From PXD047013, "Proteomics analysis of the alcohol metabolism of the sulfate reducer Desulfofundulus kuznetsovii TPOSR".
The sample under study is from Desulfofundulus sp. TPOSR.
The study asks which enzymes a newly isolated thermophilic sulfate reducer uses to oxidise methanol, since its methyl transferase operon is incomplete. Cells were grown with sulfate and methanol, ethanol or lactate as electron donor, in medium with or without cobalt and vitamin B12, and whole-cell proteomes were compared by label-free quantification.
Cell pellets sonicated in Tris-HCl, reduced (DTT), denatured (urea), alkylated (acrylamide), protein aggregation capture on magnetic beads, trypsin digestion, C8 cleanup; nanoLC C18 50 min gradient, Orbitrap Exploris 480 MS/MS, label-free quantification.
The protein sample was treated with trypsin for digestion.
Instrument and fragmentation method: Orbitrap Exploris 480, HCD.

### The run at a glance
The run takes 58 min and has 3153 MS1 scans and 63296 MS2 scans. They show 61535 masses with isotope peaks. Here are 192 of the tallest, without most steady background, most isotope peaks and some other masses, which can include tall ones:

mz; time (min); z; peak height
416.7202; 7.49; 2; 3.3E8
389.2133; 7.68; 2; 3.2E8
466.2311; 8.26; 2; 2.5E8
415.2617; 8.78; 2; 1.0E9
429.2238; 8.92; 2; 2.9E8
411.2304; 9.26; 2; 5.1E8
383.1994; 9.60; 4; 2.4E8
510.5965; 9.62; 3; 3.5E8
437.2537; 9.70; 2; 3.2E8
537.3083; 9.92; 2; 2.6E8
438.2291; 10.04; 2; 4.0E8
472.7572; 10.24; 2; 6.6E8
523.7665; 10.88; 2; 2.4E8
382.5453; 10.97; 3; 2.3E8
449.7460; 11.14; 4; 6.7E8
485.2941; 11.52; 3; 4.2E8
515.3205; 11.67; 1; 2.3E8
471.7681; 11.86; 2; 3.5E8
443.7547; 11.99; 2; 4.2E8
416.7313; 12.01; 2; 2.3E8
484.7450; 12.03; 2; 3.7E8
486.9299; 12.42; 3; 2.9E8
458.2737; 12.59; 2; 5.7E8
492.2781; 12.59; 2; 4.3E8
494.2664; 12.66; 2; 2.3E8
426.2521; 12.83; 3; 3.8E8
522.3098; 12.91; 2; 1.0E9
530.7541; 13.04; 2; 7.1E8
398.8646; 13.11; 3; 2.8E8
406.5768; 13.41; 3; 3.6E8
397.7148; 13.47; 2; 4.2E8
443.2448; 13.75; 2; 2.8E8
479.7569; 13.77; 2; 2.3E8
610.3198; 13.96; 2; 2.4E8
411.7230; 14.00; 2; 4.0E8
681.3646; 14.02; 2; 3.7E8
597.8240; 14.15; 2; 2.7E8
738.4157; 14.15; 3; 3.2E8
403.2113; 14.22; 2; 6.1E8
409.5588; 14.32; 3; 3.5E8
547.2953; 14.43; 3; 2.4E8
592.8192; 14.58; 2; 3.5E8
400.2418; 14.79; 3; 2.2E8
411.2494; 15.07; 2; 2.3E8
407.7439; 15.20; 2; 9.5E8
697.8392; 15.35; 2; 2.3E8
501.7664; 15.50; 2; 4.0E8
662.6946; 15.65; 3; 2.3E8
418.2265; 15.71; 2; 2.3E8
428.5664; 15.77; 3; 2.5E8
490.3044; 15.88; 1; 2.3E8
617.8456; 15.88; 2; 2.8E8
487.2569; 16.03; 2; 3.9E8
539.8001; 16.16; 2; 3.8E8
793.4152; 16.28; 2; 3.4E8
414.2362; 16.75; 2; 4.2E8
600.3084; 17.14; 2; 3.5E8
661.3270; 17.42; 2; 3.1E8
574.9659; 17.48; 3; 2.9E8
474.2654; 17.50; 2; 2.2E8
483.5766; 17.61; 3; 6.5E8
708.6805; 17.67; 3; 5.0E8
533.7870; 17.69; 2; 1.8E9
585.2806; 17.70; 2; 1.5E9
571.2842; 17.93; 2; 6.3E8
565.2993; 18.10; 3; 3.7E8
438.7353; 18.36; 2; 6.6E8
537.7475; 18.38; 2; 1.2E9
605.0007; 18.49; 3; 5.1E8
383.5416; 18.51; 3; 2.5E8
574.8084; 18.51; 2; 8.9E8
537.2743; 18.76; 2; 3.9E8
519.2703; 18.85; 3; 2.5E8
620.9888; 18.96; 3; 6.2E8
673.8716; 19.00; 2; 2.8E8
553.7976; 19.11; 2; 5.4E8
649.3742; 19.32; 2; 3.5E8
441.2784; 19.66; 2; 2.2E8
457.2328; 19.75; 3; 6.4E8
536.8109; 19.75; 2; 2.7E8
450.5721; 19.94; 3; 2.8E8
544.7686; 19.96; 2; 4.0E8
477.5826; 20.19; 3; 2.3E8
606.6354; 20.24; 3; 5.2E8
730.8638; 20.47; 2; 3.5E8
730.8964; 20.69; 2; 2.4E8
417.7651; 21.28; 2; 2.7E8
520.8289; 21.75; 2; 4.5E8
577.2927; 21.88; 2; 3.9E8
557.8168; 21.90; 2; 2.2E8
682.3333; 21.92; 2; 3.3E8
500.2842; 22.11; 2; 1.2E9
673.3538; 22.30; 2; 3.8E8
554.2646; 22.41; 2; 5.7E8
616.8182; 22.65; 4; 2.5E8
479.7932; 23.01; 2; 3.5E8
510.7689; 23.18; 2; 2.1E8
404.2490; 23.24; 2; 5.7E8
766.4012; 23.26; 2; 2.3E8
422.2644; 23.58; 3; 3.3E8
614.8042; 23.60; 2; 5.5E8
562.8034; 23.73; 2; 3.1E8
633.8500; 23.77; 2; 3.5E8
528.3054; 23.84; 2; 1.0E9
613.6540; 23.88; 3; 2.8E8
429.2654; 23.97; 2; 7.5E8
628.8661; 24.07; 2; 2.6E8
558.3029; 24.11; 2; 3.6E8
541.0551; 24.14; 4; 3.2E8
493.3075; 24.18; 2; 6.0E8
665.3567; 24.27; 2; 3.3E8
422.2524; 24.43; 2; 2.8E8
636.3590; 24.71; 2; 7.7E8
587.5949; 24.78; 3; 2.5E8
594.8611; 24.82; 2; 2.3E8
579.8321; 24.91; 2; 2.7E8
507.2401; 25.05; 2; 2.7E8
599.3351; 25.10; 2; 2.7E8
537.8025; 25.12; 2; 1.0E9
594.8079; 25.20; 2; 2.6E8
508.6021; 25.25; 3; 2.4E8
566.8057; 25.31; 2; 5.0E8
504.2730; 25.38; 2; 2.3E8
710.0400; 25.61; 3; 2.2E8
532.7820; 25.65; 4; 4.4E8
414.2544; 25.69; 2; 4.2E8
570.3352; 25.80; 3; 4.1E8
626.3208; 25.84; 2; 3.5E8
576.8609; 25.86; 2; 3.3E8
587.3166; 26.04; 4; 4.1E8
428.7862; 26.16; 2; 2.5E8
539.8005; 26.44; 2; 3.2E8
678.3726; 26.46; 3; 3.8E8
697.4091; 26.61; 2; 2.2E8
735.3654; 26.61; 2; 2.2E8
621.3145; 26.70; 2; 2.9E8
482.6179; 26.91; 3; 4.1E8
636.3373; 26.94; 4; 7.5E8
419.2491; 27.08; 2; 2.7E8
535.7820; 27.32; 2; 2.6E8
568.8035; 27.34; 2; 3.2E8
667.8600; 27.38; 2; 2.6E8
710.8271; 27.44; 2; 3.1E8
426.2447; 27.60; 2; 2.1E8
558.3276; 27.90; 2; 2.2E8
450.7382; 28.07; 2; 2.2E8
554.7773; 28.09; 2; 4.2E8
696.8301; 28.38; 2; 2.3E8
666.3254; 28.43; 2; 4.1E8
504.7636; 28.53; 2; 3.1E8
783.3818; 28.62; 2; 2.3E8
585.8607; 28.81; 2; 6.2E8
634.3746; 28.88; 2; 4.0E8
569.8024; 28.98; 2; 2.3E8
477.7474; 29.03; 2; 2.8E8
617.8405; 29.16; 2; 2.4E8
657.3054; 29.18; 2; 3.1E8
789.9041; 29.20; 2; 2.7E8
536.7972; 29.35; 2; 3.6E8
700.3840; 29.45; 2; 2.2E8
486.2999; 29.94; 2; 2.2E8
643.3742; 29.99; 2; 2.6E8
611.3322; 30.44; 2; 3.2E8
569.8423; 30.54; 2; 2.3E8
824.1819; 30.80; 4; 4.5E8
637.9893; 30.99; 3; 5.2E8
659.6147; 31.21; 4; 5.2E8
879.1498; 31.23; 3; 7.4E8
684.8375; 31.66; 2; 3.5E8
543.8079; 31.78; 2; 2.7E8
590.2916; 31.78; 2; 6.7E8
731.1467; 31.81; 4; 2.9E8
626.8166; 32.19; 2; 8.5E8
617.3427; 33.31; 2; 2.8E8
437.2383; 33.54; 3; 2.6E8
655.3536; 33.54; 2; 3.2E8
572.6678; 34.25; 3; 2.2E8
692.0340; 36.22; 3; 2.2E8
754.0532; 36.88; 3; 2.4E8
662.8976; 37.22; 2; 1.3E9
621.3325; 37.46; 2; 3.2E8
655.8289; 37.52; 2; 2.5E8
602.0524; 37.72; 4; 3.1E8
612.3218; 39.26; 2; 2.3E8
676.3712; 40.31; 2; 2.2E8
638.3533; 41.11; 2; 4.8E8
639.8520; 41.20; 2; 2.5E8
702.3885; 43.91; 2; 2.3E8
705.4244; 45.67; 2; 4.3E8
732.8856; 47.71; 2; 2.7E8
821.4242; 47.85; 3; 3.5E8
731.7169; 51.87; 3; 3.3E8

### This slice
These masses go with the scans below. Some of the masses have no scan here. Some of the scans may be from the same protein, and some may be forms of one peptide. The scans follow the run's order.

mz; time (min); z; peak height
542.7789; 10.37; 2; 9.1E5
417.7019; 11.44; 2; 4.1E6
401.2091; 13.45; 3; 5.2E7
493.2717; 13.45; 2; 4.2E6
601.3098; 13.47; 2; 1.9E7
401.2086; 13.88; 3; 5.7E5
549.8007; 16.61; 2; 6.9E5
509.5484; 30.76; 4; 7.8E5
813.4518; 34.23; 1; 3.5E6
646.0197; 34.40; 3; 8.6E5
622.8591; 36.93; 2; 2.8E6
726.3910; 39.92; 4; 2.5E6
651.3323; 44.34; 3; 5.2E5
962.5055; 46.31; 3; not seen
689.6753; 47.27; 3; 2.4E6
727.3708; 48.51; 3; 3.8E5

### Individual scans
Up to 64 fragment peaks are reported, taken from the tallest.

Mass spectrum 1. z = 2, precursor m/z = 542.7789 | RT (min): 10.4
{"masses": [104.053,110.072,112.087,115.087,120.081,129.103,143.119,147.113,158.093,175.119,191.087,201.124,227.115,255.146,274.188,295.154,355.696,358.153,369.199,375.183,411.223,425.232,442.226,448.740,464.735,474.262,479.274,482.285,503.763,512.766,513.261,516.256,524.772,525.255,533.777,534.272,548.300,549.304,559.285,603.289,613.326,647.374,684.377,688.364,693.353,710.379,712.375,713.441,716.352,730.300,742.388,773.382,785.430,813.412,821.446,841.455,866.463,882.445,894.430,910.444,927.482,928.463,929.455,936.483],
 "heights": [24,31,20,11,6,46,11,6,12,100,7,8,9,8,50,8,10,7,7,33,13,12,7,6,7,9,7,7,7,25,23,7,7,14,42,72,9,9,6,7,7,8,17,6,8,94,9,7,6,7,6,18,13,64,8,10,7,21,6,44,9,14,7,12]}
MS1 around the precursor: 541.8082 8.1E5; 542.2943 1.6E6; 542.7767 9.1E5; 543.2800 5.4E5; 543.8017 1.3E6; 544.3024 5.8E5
Top candidate: MSRPMIGHR
Certainty: very high
Source protein: Aspartate aminotransferase (SAMN02745219_03141, A0A1M6LFM0, Desulfofundulus thermosubterraneus)
Fragment matches:
- 175.119: y1
- 369.199: y3
- 482.285: y4
- 613.326: y5
- 710.379: y6
- 355.696: y6²⁺
- 375.183: b3
- 716.352: b6
- 773.382: b7
- 910.444: b8
- 158.093: y1-NH3
- 295.154: y2-NH3
- 693.353: y6-NH3
- 425.232: y7-NH3²⁺
- 936.483: y8-NH3
- 358.153: b3-NH3
- 191.087: a2
- 688.364: a6
- 882.445: a8
- 533.777: p-H2O²⁺
- 534.272: p-NH3²⁺
- 104.053: Imm-M
- 110.072: Imm-H
- 112.087: Imm-R-NH3

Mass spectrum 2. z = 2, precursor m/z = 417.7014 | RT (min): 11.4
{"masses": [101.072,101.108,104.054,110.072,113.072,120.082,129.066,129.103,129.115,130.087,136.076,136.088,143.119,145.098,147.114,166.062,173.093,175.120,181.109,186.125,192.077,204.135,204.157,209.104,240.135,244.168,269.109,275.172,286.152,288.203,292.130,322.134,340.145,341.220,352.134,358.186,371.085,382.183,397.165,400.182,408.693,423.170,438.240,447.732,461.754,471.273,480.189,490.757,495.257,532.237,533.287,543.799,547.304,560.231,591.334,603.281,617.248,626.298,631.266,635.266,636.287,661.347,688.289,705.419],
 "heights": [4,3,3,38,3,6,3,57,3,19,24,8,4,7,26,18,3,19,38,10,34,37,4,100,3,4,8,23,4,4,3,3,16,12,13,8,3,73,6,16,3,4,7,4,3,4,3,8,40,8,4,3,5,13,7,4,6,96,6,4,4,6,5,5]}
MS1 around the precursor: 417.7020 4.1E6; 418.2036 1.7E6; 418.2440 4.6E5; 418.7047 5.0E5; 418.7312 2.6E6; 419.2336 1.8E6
Top candidate: AHMGYAGK
Certainty: very high
Source protein: Aspartate aminotransferase (SAMN02745219_03141, A0A1M6LFM0, Desulfofundulus thermosubterraneus)
Fragment matches:
- 147.114: y1
- 204.135: y2
- 275.172: y3
- 438.240: y4
- 495.257: y5
- 626.298: y6
- 382.183: y7²⁺
- 209.104: b2
- 340.145: b3
- 397.165: b4
- 560.231: b5
- 631.266: b6
- 688.289: b7
- 129.103: y1-H2O
- 130.087: y1-NH3
- 186.125: y2-H2O
- 322.134: b3-H2O
- 181.109: a2
- 532.237: a5
- 408.693: p-H2O²⁺
- 101.072: internal AG-CO
- 129.066: internal AG
- 269.109: internal HM
- 292.130: internal GYA
- 352.134: internal MGY
- 423.170: internal MGYA
- 101.108: Imm-K
- 104.054: Imm-M
- 110.072: Imm-H
- 136.076: Imm-Y

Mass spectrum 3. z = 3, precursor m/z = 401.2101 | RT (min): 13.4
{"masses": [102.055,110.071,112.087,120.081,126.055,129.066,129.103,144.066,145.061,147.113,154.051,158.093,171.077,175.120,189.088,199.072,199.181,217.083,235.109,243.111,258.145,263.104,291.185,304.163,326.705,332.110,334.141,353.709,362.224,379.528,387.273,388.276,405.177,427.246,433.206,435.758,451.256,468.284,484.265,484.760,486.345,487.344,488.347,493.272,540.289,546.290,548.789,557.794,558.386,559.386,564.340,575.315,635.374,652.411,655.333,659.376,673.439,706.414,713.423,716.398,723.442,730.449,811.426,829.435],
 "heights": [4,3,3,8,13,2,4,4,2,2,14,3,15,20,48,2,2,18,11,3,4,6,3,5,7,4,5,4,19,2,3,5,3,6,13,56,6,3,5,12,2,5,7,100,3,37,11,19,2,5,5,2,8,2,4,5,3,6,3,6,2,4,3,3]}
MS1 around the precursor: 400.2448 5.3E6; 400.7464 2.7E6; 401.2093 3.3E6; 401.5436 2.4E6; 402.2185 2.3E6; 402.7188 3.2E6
Top candidate: SEDFAALHRR
Certainty: very high
Source protein: Aspartate aminotransferase (SAMN02745219_03141, A0A1M6LFM0, Desulfofundulus thermosubterraneus)
Fragment matches:
- 175.120: y1
- 468.284: y3
- 291.185: y4²⁺
- 326.705: y5²⁺
- 723.442: y6
- 362.224: y6²⁺
- 435.758: y7²⁺
- 493.272: y8²⁺
- 557.794: y9²⁺
- 217.083: b2
- 332.110: b3
- 158.093: y1-NH3
- 451.256: y3-NH3
- 564.340: y4-NH3
- 635.374: y5-NH3
- 706.414: y6-NH3
- 353.709: y6-NH3²⁺
- 427.246: y7-NH3²⁺
- 484.265: y8-H2O²⁺
- 484.760: y8-NH3²⁺
- 548.789: y9-H2O²⁺
- 199.072: b2-H2O
- 189.088: a2
- 235.109: internal DF-CO
- 263.104: internal DF
- 334.141: internal DFA
- 405.177: internal DFAA
- 102.055: Imm-E
- 110.071: Imm-H
- 112.087: Imm-R-NH3
- 120.081: Imm-F

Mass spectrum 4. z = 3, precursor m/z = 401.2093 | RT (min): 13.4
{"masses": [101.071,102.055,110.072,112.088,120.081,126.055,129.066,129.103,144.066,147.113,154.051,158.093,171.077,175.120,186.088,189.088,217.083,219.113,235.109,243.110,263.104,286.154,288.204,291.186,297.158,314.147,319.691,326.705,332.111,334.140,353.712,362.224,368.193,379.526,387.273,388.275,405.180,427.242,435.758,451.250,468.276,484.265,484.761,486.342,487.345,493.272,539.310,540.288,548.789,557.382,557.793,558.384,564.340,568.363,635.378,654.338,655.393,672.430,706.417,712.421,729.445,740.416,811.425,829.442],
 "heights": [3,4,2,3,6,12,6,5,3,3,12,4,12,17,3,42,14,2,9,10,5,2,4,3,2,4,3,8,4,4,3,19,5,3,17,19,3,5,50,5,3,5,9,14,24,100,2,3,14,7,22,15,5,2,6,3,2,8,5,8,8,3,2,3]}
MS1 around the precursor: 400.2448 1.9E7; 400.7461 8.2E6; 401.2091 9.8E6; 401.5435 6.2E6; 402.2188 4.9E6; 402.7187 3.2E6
Same precursor as scan 3 and at about the same time. Shared peaks include scan 3's y1, y3, y4²⁺, y5²⁺, y6²⁺, y7²⁺, y8²⁺ and y9²⁺.
Top candidate: SEDFAALHRR
Certainty: very high
Source protein: Aspartate aminotransferase (SAMN02745219_03141, A0A1M6LFM0, Desulfofundulus thermosubterraneus)
Fragment matches:
- 175.120: y1
- 468.276: y3
- 291.186: y4²⁺
- 326.705: y5²⁺
- 362.224: y6²⁺
- 435.758: y7²⁺
- 493.272: y8²⁺
- 557.793: y9²⁺
- 217.083: b2
- 332.111: b3
- 158.093: y1-NH3
- 451.250: y3-NH3
- 564.340: y4-NH3
- 635.378: y5-NH3
- 706.417: y6-NH3
- 353.712: y6-NH3²⁺
- 427.242: y7-NH3²⁺
- 484.265: y8-H2O²⁺
- 484.761: y8-NH3²⁺
- 548.789: y9-H2O²⁺
- 189.088: a2
- 219.113: internal FA
- 235.109: internal DF-CO
- 263.104: internal DF
- 334.140: internal DFA
- 405.180: internal DFAA
- 102.055: Imm-E
- 110.072: Imm-H
- 112.088: Imm-R-NH3
- 120.081: Imm-F
Looks chimeric with: AGNAVVLR [z=2] - b2 129.066, b3 243.110, y2 288.204, b4 314.147, y3 387.273, y4 486.342, y5 557.382

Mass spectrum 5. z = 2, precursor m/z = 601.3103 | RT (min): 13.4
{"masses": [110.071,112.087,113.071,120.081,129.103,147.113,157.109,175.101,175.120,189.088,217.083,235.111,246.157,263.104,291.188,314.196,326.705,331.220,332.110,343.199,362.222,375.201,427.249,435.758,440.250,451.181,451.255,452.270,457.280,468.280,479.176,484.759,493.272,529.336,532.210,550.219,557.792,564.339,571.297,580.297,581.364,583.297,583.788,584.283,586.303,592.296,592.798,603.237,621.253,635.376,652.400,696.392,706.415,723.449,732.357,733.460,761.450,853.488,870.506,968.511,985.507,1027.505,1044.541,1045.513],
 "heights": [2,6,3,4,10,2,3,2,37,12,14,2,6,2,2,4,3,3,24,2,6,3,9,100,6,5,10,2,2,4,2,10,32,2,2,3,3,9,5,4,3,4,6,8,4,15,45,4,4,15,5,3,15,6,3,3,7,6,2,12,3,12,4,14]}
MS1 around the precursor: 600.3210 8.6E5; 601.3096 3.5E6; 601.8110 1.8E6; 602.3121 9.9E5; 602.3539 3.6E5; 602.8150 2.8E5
Same neutral mass as scan 4, in a different charge state and at about the same time. Recurring here: scan 4's b3, y1, y3, y5²⁺, y6²⁺, y7²⁺, y8²⁺ and y9²⁺.
Top candidate: SEDFAALHRR
Certainty: very high
Source protein: Aspartate aminotransferase (SAMN02745219_03141, A0A1M6LFM0, Desulfofundulus thermosubterraneus)
Fragment matches:
- 175.120: y1
- 331.220: y2
- 468.280: y3
- 581.364: y4
- 652.400: y5
- 326.705: y5²⁺
- 723.449: y6
- 362.222: y6²⁺
- 870.506: y7
- 435.758: y7²⁺
- 493.272: y8²⁺
- 557.792: y9²⁺
- 217.083: b2
- 332.110: b3
- 479.176: b4
- 550.219: b5
- 621.253: b6
- 1027.505: b9
- 157.109: y1-H2O
- 314.196: y2-NH3
- 451.255: y3-NH3
- 564.339: y4-NH3
- 635.376: y5-NH3
- 706.415: y6-NH3
- 853.488: y7-NH3
- 427.249: y7-NH3²⁺
- 968.511: y8-NH3
- 484.759: y8-NH3²⁺
- 532.210: b5-H2O
- 603.237: b6-H2O
- 189.088: a2
- 451.181: a4
- 592.798: p-NH3²⁺
- 235.111: internal DF-CO
- 263.104: internal DF
- 110.071: Imm-H
- 112.087: Imm-R-NH3
- 120.081: Imm-F

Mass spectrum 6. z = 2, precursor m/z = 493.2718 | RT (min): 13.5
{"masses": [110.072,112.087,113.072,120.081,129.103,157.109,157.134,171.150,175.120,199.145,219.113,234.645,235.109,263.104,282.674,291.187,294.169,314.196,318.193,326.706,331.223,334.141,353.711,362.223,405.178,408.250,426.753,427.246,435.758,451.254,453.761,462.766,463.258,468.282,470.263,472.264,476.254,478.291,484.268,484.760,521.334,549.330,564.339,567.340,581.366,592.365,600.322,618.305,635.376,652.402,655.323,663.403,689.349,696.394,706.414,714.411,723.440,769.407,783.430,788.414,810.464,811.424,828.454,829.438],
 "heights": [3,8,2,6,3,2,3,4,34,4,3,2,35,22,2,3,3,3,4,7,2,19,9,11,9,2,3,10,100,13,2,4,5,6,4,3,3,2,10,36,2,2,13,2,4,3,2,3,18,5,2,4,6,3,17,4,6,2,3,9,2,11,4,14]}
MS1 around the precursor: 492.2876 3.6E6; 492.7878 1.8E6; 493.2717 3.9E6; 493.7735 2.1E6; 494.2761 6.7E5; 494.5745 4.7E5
Relative to scan 5, this peptide measures about 216.08 Da lighter. The two peak together, so the shorter may have broken off the longer in the ion source. Recurring here: scan 5's y2, y3, y4, y5, y5²⁺, y6, y6²⁺ and y7²⁺. Shifted by that mass: that scan's b4 to 263.104 (b2 here), b5 to 334.141 (b3 here), b6 to 405.178 (b4 here), b9 to 811.424 (b7 here).
Top candidate: DFAALHRR
Certainty: very high
Source protein: Aspartate aminotransferase (SAMN02745219_03141, A0A1M6LFM0, Desulfofundulus thermosubterraneus)
Fragment matches:
- 175.120: y1
- 331.223: y2
- 468.282: y3
- 581.366: y4
- 291.187: y4²⁺
- 652.402: y5
- 326.706: y5²⁺
- 723.440: y6
- 362.223: y6²⁺
- 435.758: y7²⁺
- 263.104: b2
- 334.141: b3
- 405.178: b4
- 655.323: b6
- 811.424: b7
- 157.109: y1-H2O
- 314.196: y2-NH3
- 451.254: y3-NH3
- 564.339: y4-NH3
- 282.674: y4-NH3²⁺
- 635.376: y5-NH3
- 318.193: y5-NH3²⁺
- 706.414: y6-NH3
- 353.711: y6-NH3²⁺
- 427.246: y7-NH3²⁺
- 235.109: a2
- 783.430: a7
- 484.268: p-H2O²⁺
- 484.760: p-NH3²⁺
- 219.113: internal FA
- 294.169: internal HR
- 478.291: internal ALHR
- 110.072: Imm-H
- 112.087: Imm-R-NH3
- 120.081: Imm-F

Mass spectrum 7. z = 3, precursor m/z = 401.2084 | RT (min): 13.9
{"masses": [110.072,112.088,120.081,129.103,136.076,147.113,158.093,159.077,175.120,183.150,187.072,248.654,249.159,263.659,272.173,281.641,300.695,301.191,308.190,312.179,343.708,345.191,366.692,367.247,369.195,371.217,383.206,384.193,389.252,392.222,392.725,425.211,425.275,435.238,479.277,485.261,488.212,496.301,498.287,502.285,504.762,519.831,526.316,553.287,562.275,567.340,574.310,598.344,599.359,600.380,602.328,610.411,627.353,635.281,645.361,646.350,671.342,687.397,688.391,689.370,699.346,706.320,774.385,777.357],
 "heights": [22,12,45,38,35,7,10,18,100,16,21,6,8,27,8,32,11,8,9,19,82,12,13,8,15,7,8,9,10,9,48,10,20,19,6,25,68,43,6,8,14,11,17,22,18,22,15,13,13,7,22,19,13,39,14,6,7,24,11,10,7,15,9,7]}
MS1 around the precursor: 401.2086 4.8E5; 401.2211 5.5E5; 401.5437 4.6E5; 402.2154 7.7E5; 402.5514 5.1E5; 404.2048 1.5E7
Top candidate: RSEDFAALHR
Certainty: very high
Source protein: Aspartate aminotransferase (SAMN02745219_03141, A0A1M6LFM0, Desulfofundulus thermosubterraneus)
Fragment matches:
- 175.120: y1
- 312.179: y2
- 496.301: y4
- 248.654: y4²⁺
- 567.340: y5
- 488.212: b4
- 635.281: b5
- 706.320: b6
- 777.357: b7
- 158.093: y1-NH3
- 479.277: y4-NH3
- 345.191: a3
- 110.072: Imm-H
- 112.088: Imm-R-NH3
- 120.081: Imm-F

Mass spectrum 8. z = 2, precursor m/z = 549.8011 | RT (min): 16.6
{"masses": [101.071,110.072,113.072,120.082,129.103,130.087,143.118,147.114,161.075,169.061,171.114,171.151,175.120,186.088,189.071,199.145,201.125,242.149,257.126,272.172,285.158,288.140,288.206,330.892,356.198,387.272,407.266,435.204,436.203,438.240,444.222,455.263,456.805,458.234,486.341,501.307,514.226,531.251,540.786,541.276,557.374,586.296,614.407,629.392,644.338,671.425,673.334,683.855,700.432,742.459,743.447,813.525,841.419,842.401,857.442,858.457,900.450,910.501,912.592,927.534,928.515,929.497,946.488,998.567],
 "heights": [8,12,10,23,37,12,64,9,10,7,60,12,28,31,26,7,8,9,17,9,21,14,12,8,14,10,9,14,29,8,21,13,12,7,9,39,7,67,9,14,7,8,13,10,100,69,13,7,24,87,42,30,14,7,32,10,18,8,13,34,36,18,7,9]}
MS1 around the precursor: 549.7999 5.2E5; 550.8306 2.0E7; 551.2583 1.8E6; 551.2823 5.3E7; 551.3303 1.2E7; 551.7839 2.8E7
Top candidate: AVANVISPGDR
Certainty: very high
Source protein: Aspartate aminotransferase (SAMN02745219_03141, A0A1M6LFM0, Desulfofundulus thermosubterraneus)
Fragment matches:
- 175.120: y1
- 444.222: y4
- 531.251: y5
- 644.338: y6
- 857.442: y8
- 171.114: b2
- 242.149: b3
- 356.198: b4
- 455.263: b5
- 514.226: y5-NH3
- 257.126: y5-H2O²⁺
- 438.240: b5-NH3
- 143.118: a2
- 540.786: p-H2O²⁺
- 541.276: p-NH3²⁺
- 285.158: internal VAN

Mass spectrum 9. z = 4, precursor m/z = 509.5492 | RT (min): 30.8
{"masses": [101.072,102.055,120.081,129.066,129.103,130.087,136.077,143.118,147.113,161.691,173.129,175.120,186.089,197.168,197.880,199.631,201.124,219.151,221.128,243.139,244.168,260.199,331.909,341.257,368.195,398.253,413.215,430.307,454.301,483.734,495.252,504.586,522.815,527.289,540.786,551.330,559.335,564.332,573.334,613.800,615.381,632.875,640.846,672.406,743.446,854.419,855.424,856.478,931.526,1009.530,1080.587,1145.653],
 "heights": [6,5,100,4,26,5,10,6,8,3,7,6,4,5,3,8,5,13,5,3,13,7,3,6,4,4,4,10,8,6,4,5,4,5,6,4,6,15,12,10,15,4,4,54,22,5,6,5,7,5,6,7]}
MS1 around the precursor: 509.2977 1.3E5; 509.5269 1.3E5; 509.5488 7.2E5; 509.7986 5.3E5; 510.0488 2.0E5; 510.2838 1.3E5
Top candidate: KVLKEEFGITFAGGQGILK
Certainty: very high
Source protein: Aspartate aminotransferase (SAMN02745219_03141, A0A1M6LFM0, Desulfofundulus thermosubterraneus)
Fragment matches:
- 147.113: y1
- 260.199: y2
- 430.307: y4
- 615.381: y6
- 672.406: y7
- 743.446: y8
- 341.257: b3
- 931.526: b8
- 522.815: b9²⁺
- 1145.653: b10
- 573.334: b10²⁺
- 129.103: y1-H2O
- 130.087: y1-NH3
- 856.478: b7-H2O
- 564.332: b10-H2O²⁺
- 129.066: internal AG
- 186.089: internal GQ
- 101.072: Imm-Q
- 102.055: Imm-E
- 120.081: Imm-F

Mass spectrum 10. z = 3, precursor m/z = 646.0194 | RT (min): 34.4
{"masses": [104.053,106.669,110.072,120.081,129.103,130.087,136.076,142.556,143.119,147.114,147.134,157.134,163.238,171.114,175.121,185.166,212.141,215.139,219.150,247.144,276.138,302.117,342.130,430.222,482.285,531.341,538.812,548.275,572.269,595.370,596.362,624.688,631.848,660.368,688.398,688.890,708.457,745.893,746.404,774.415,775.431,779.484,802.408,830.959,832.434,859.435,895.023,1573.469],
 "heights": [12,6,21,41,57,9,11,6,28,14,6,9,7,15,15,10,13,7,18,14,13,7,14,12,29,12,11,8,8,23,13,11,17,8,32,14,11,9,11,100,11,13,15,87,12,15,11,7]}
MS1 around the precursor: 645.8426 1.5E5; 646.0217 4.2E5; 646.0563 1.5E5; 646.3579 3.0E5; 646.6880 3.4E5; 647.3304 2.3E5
Top candidate: M[Oxidation]KLGDLGEFGIIDRLSR
Certainty: very high
Source protein: Thiamine-monophosphate kinase (thiL, A0A1M6JM03, Desulfofundulus thermosubterraneus)
Fragment matches:
- 175.121: y1
- 531.341: y4
- 538.812: y9²⁺
- 631.848: y11²⁺
- 688.398: y12²⁺
- 745.893: y13²⁺
- 774.415: y14²⁺
- 830.959: y15²⁺
- 276.138: b2
- 212.141: b2-CH4SO
- 624.688: p-CH4SO³⁺
- 143.119: internal LG-CO
- 171.114: internal LG
- 104.053: Imm-M
- 120.081: Imm-F

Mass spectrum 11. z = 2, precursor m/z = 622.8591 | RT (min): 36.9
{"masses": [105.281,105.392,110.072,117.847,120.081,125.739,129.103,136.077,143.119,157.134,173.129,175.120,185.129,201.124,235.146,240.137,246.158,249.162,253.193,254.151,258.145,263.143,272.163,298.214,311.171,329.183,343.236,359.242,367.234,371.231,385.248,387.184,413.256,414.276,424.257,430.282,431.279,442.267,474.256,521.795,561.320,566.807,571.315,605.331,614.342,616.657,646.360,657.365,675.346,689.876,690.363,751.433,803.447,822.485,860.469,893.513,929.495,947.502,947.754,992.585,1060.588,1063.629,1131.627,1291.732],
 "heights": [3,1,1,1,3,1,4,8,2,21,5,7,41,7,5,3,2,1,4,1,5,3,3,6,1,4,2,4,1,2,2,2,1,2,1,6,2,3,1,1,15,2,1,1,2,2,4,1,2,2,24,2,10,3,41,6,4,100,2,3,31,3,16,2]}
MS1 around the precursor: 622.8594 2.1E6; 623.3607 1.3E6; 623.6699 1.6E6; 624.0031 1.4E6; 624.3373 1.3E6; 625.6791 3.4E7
Top candidate: IAISGLEMALAR
Certainty: very high
Source protein: Aspartate aminotransferase (SAMN02745219_03141, A0A1M6LFM0, Desulfofundulus thermosubterraneus)
Fragment matches:
- 175.120: y1
- 246.158: y2
- 359.242: y3
- 430.282: y4
- 561.320: y5
- 690.363: y6
- 803.447: y7
- 860.469: y8
- 947.502: y9
- 474.256: y9²⁺
- 1060.588: y10
- 1131.627: y11
- 185.129: b2
- 298.214: b3
- 385.248: b4
- 442.267: b5
- 413.256: y4-NH3
- 929.495: y9-H2O
- 521.795: y10-H2O²⁺
- 367.234: b4-H2O
- 424.257: b5-H2O
- 157.134: a2
- 414.276: a5
- 614.342: p-NH3²⁺
- 173.129: internal IS-CO
- 201.124: internal IS
- 240.137: internal ISG-H2O
- 254.151: internal AIS-H2O
- 258.145: internal ISG
- 272.163: internal AIS
- 329.183: internal AISG
- 371.231: internal ISGL

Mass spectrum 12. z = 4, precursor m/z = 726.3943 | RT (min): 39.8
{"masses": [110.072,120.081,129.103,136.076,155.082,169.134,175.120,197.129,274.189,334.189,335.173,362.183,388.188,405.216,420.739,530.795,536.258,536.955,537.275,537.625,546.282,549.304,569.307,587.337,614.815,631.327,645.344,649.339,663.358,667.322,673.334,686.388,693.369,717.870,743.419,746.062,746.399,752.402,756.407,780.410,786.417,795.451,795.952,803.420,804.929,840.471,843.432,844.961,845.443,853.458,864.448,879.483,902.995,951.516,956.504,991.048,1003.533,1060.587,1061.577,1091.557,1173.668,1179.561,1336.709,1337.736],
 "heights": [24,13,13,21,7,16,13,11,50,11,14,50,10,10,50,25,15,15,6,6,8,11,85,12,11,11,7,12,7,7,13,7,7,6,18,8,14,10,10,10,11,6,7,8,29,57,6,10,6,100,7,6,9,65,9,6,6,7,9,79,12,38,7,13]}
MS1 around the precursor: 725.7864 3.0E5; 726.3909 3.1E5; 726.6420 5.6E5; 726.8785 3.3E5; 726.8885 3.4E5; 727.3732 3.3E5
Top candidate: QYLMIPGPTPVPPSVVAAMSRPMIGHR
Certainty: high
Source protein: Aspartate aminotransferase (SAMN02745219_03141, A0A1M6LFM0, Desulfofundulus thermosubterraneus)
Fragment matches:
- 175.120: y1
- 362.183: y9³⁺
- 663.358: y12²⁺
- 756.407: y14²⁺
- 804.929: y15²⁺
- 536.955: y15³⁺
- 853.458: y16²⁺
- 569.307: y16³⁺
- 902.995: y17²⁺
- 951.516: y18²⁺
- 405.216: b3
- 536.258: b4
- 649.339: b5
- 746.399: b6
- 803.420: b7
- 844.961: y16-NH3²⁺
- 388.188: b3-NH3
- 631.327: b5-H2O
- 155.082: internal PG
- 169.134: internal PV-CO
- 197.129: internal PV
- 549.304: internal PGPTPV
- 110.072: Imm-H
- 136.076: Imm-Y

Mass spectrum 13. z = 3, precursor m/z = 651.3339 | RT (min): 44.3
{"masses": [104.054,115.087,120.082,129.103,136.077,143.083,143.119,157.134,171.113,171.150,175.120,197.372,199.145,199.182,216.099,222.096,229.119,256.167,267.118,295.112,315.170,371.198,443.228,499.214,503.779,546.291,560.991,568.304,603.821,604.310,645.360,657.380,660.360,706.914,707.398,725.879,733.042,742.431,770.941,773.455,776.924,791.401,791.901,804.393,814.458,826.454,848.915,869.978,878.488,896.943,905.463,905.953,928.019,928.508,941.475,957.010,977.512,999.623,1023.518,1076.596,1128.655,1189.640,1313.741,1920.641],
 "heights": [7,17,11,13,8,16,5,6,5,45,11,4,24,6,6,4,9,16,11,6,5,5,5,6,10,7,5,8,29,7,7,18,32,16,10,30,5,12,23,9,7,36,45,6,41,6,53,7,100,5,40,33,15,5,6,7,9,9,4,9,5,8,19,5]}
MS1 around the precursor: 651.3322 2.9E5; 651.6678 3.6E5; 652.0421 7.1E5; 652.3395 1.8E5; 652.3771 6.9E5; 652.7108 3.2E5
Top candidate: AALDMMLAEGLENVYRR
Certainty: very high
Source protein: Aspartate aminotransferase (SAMN02745219_03141, A0A1M6LFM0, Desulfofundulus thermosubterraneus)
Fragment matches:
- 175.120: y1
- 707.398: y5
- 503.779: y8²⁺
- 568.304: y9²⁺
- 603.821: y10²⁺
- 660.360: y11²⁺
- 725.879: y12²⁺
- 791.401: y13²⁺
- 848.915: y14²⁺
- 905.463: y15²⁺
- 143.083: b2
- 256.167: b3
- 371.198: b4
- 896.943: y15-NH3²⁺
- 115.087: a2
- 104.054: Imm-M
- 136.077: Imm-Y
- 791.901: y13²⁺ isotope

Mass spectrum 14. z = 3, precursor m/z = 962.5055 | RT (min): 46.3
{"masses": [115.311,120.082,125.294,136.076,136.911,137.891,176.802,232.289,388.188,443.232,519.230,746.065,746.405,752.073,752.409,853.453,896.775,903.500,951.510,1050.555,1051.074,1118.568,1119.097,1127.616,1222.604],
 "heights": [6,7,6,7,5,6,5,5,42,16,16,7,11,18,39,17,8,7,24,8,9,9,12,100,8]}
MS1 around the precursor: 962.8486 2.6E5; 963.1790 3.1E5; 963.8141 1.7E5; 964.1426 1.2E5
Top candidate: [Gln->pyro-Glu]-QYLMIPGPTPVPPSVVAAMSRPMIGHR
Certainty: low
Source protein: Aspartate aminotransferase (SAMN02745219_03141, A0A1M6LFM0, Desulfofundulus thermosubterraneus), if the peptide is right
Fragment matches:
- 853.453: y16²⁺
- 951.510: y18²⁺
- 1050.555: y20²⁺
- 1127.616: y22²⁺
- 388.188: b3
- 519.230: b4
- 1119.097: y22-NH3²⁺
- 136.076: Imm-Y

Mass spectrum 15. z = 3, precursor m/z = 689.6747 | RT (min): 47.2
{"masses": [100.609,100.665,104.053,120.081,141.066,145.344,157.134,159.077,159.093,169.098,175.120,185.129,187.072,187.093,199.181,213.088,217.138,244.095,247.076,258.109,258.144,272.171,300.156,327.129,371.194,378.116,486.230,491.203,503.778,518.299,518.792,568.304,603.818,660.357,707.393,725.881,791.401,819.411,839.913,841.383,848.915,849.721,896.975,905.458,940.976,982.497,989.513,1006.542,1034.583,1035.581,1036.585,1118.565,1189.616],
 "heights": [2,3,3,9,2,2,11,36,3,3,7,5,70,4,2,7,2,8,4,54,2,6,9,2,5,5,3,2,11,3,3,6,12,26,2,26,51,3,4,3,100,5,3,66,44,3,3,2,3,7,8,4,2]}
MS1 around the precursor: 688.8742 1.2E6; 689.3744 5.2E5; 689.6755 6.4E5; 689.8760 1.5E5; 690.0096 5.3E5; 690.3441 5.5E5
Against scan 13, the neutral mass is about 115.02 Da heavier. The peaks in common include scan 13's y8²⁺, y9²⁺, y10²⁺, y11²⁺, y12²⁺, y13²⁺, y14²⁺ and y15²⁺. Moved by the same mass: that scan's b2 to 258.109 (b3 here), b3 to 371.194 (b4 here).
Top candidate: DAALDMMLAEGLENVYRR
Certainty: very high
Source protein: Aspartate aminotransferase (SAMN02745219_03141, A0A1M6LFM0, Desulfofundulus thermosubterraneus)
Fragment matches:
- 175.120: y1
- 707.393: y5
- 1006.542: y8
- 503.778: y8²⁺
- 568.304: y9²⁺
- 603.818: y10²⁺
- 660.357: y11²⁺
- 725.881: y12²⁺
- 791.401: y13²⁺
- 848.915: y14²⁺
- 905.458: y15²⁺
- 940.976: y16²⁺
- 187.072: b2
- 258.109: b3
- 371.194: b4
- 819.411: y6-NH3
- 989.513: y8-NH3
- 1118.565: y9-NH3
- 839.913: y14-H2O²⁺
- 159.077: a2
- 157.134: internal AL-CO
- 185.129: internal AL
- 244.095: internal EN
- 247.076: internal DM
- 300.156: internal ALD
- 378.116: internal DMM
- 491.203: internal LDMM
- 104.053: Imm-M

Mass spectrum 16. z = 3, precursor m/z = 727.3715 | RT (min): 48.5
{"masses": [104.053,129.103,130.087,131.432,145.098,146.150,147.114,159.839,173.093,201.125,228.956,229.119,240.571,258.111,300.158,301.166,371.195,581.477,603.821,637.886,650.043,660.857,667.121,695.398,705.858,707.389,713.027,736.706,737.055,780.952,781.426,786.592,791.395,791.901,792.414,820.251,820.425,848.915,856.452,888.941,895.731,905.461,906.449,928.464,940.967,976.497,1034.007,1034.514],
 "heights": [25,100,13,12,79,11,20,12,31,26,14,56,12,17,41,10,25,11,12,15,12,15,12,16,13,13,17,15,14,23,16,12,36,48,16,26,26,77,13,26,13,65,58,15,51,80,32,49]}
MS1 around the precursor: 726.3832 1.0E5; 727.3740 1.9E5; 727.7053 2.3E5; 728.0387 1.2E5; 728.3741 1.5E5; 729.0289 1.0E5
Compared with scan 15, the neutral mass is about 113.09 Da heavier. Shared peaks include that scan's y5, y10²⁺, y13²⁺, y14²⁺, y15²⁺ and y16²⁺. Shifted by that mass: that scan's b2 to 300.158 (b3 here), b3 to 371.195 (b4 here).
Top candidate: LDAALDMMLAEGLENVYRR
Certainty: high
Source protein: Aspartate aminotransferase (SAMN02745219_03141, A0A1M6LFM0, Desulfofundulus thermosubterraneus)
Fragment matches:
- 707.389: y5
- 603.821: y10²⁺
- 791.395: y13²⁺
- 848.915: y14²⁺
- 905.461: y15²⁺
- 940.967: y16²⁺
- 976.497: y17²⁺
- 1034.007: y18²⁺
- 229.119: b2
- 300.158: b3
- 371.195: b4
- 201.125: a2
- 258.111: internal DAA
- 104.053: Imm-M
- 791.901: y13²⁺ isotope
- 1034.514: y18²⁺ isotope

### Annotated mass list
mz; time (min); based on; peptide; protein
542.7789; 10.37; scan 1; MSRPMIGHR; Aspartate aminotransferase (A0A1M6LFM0)
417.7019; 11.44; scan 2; AHMGYAGK; Aspartate aminotransferase (A0A1M6LFM0)
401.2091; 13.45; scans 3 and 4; SEDFAALHRR; Aspartate aminotransferase (A0A1M6LFM0)
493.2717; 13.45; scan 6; DFAALHRR; Aspartate aminotransferase (A0A1M6LFM0)
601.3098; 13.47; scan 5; SEDFAALHRR; Aspartate aminotransferase (A0A1M6LFM0)
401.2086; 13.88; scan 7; RSEDFAALHR; Aspartate aminotransferase (A0A1M6LFM0)
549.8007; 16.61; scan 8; AVANVISPGDR; Aspartate aminotransferase (A0A1M6LFM0)
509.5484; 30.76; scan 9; KVLKEEFGITFAGGQGILK; Aspartate aminotransferase (A0A1M6LFM0)
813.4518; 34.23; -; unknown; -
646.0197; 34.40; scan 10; M[Oxidation]KLGDLGEFGIIDRLSR; thiL
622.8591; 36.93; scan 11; IAISGLEMALAR; Aspartate aminotransferase (A0A1M6LFM0)
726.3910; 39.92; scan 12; QYLMIPGPTPVPPSVVAAMSRPMIGHR; Aspartate aminotransferase (A0A1M6LFM0)
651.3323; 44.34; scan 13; AALDMMLAEGLENVYRR; Aspartate aminotransferase (A0A1M6LFM0)
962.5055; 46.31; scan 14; [Gln->pyro-Glu]-QYLMIPGPTPVPPSVVAAMSRPMIGHR (uncertain); Aspartate aminotransferase (A0A1M6LFM0), if the peptide is right
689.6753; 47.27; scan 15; DAALDMMLAEGLENVYRR; Aspartate aminotransferase (A0A1M6LFM0)
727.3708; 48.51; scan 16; LDAALDMMLAEGLENVYRR; Aspartate aminotransferase (A0A1M6LFM0)

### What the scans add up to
- Scans 1, 2, 3, 4, 5, 6, 7, 8, 9, 11, 12, 13, 15 and 16: 12 peptides of Aspartate aminotransferase (SAMN02745219_03141, A0A1M6LFM0, Desulfofundulus thermosubterraneus). These scans cover residues 5-41, 70-80, 248-266, 312-330, 337-344 and 349-360 of its 383 residues. Scan 14 may belong here too.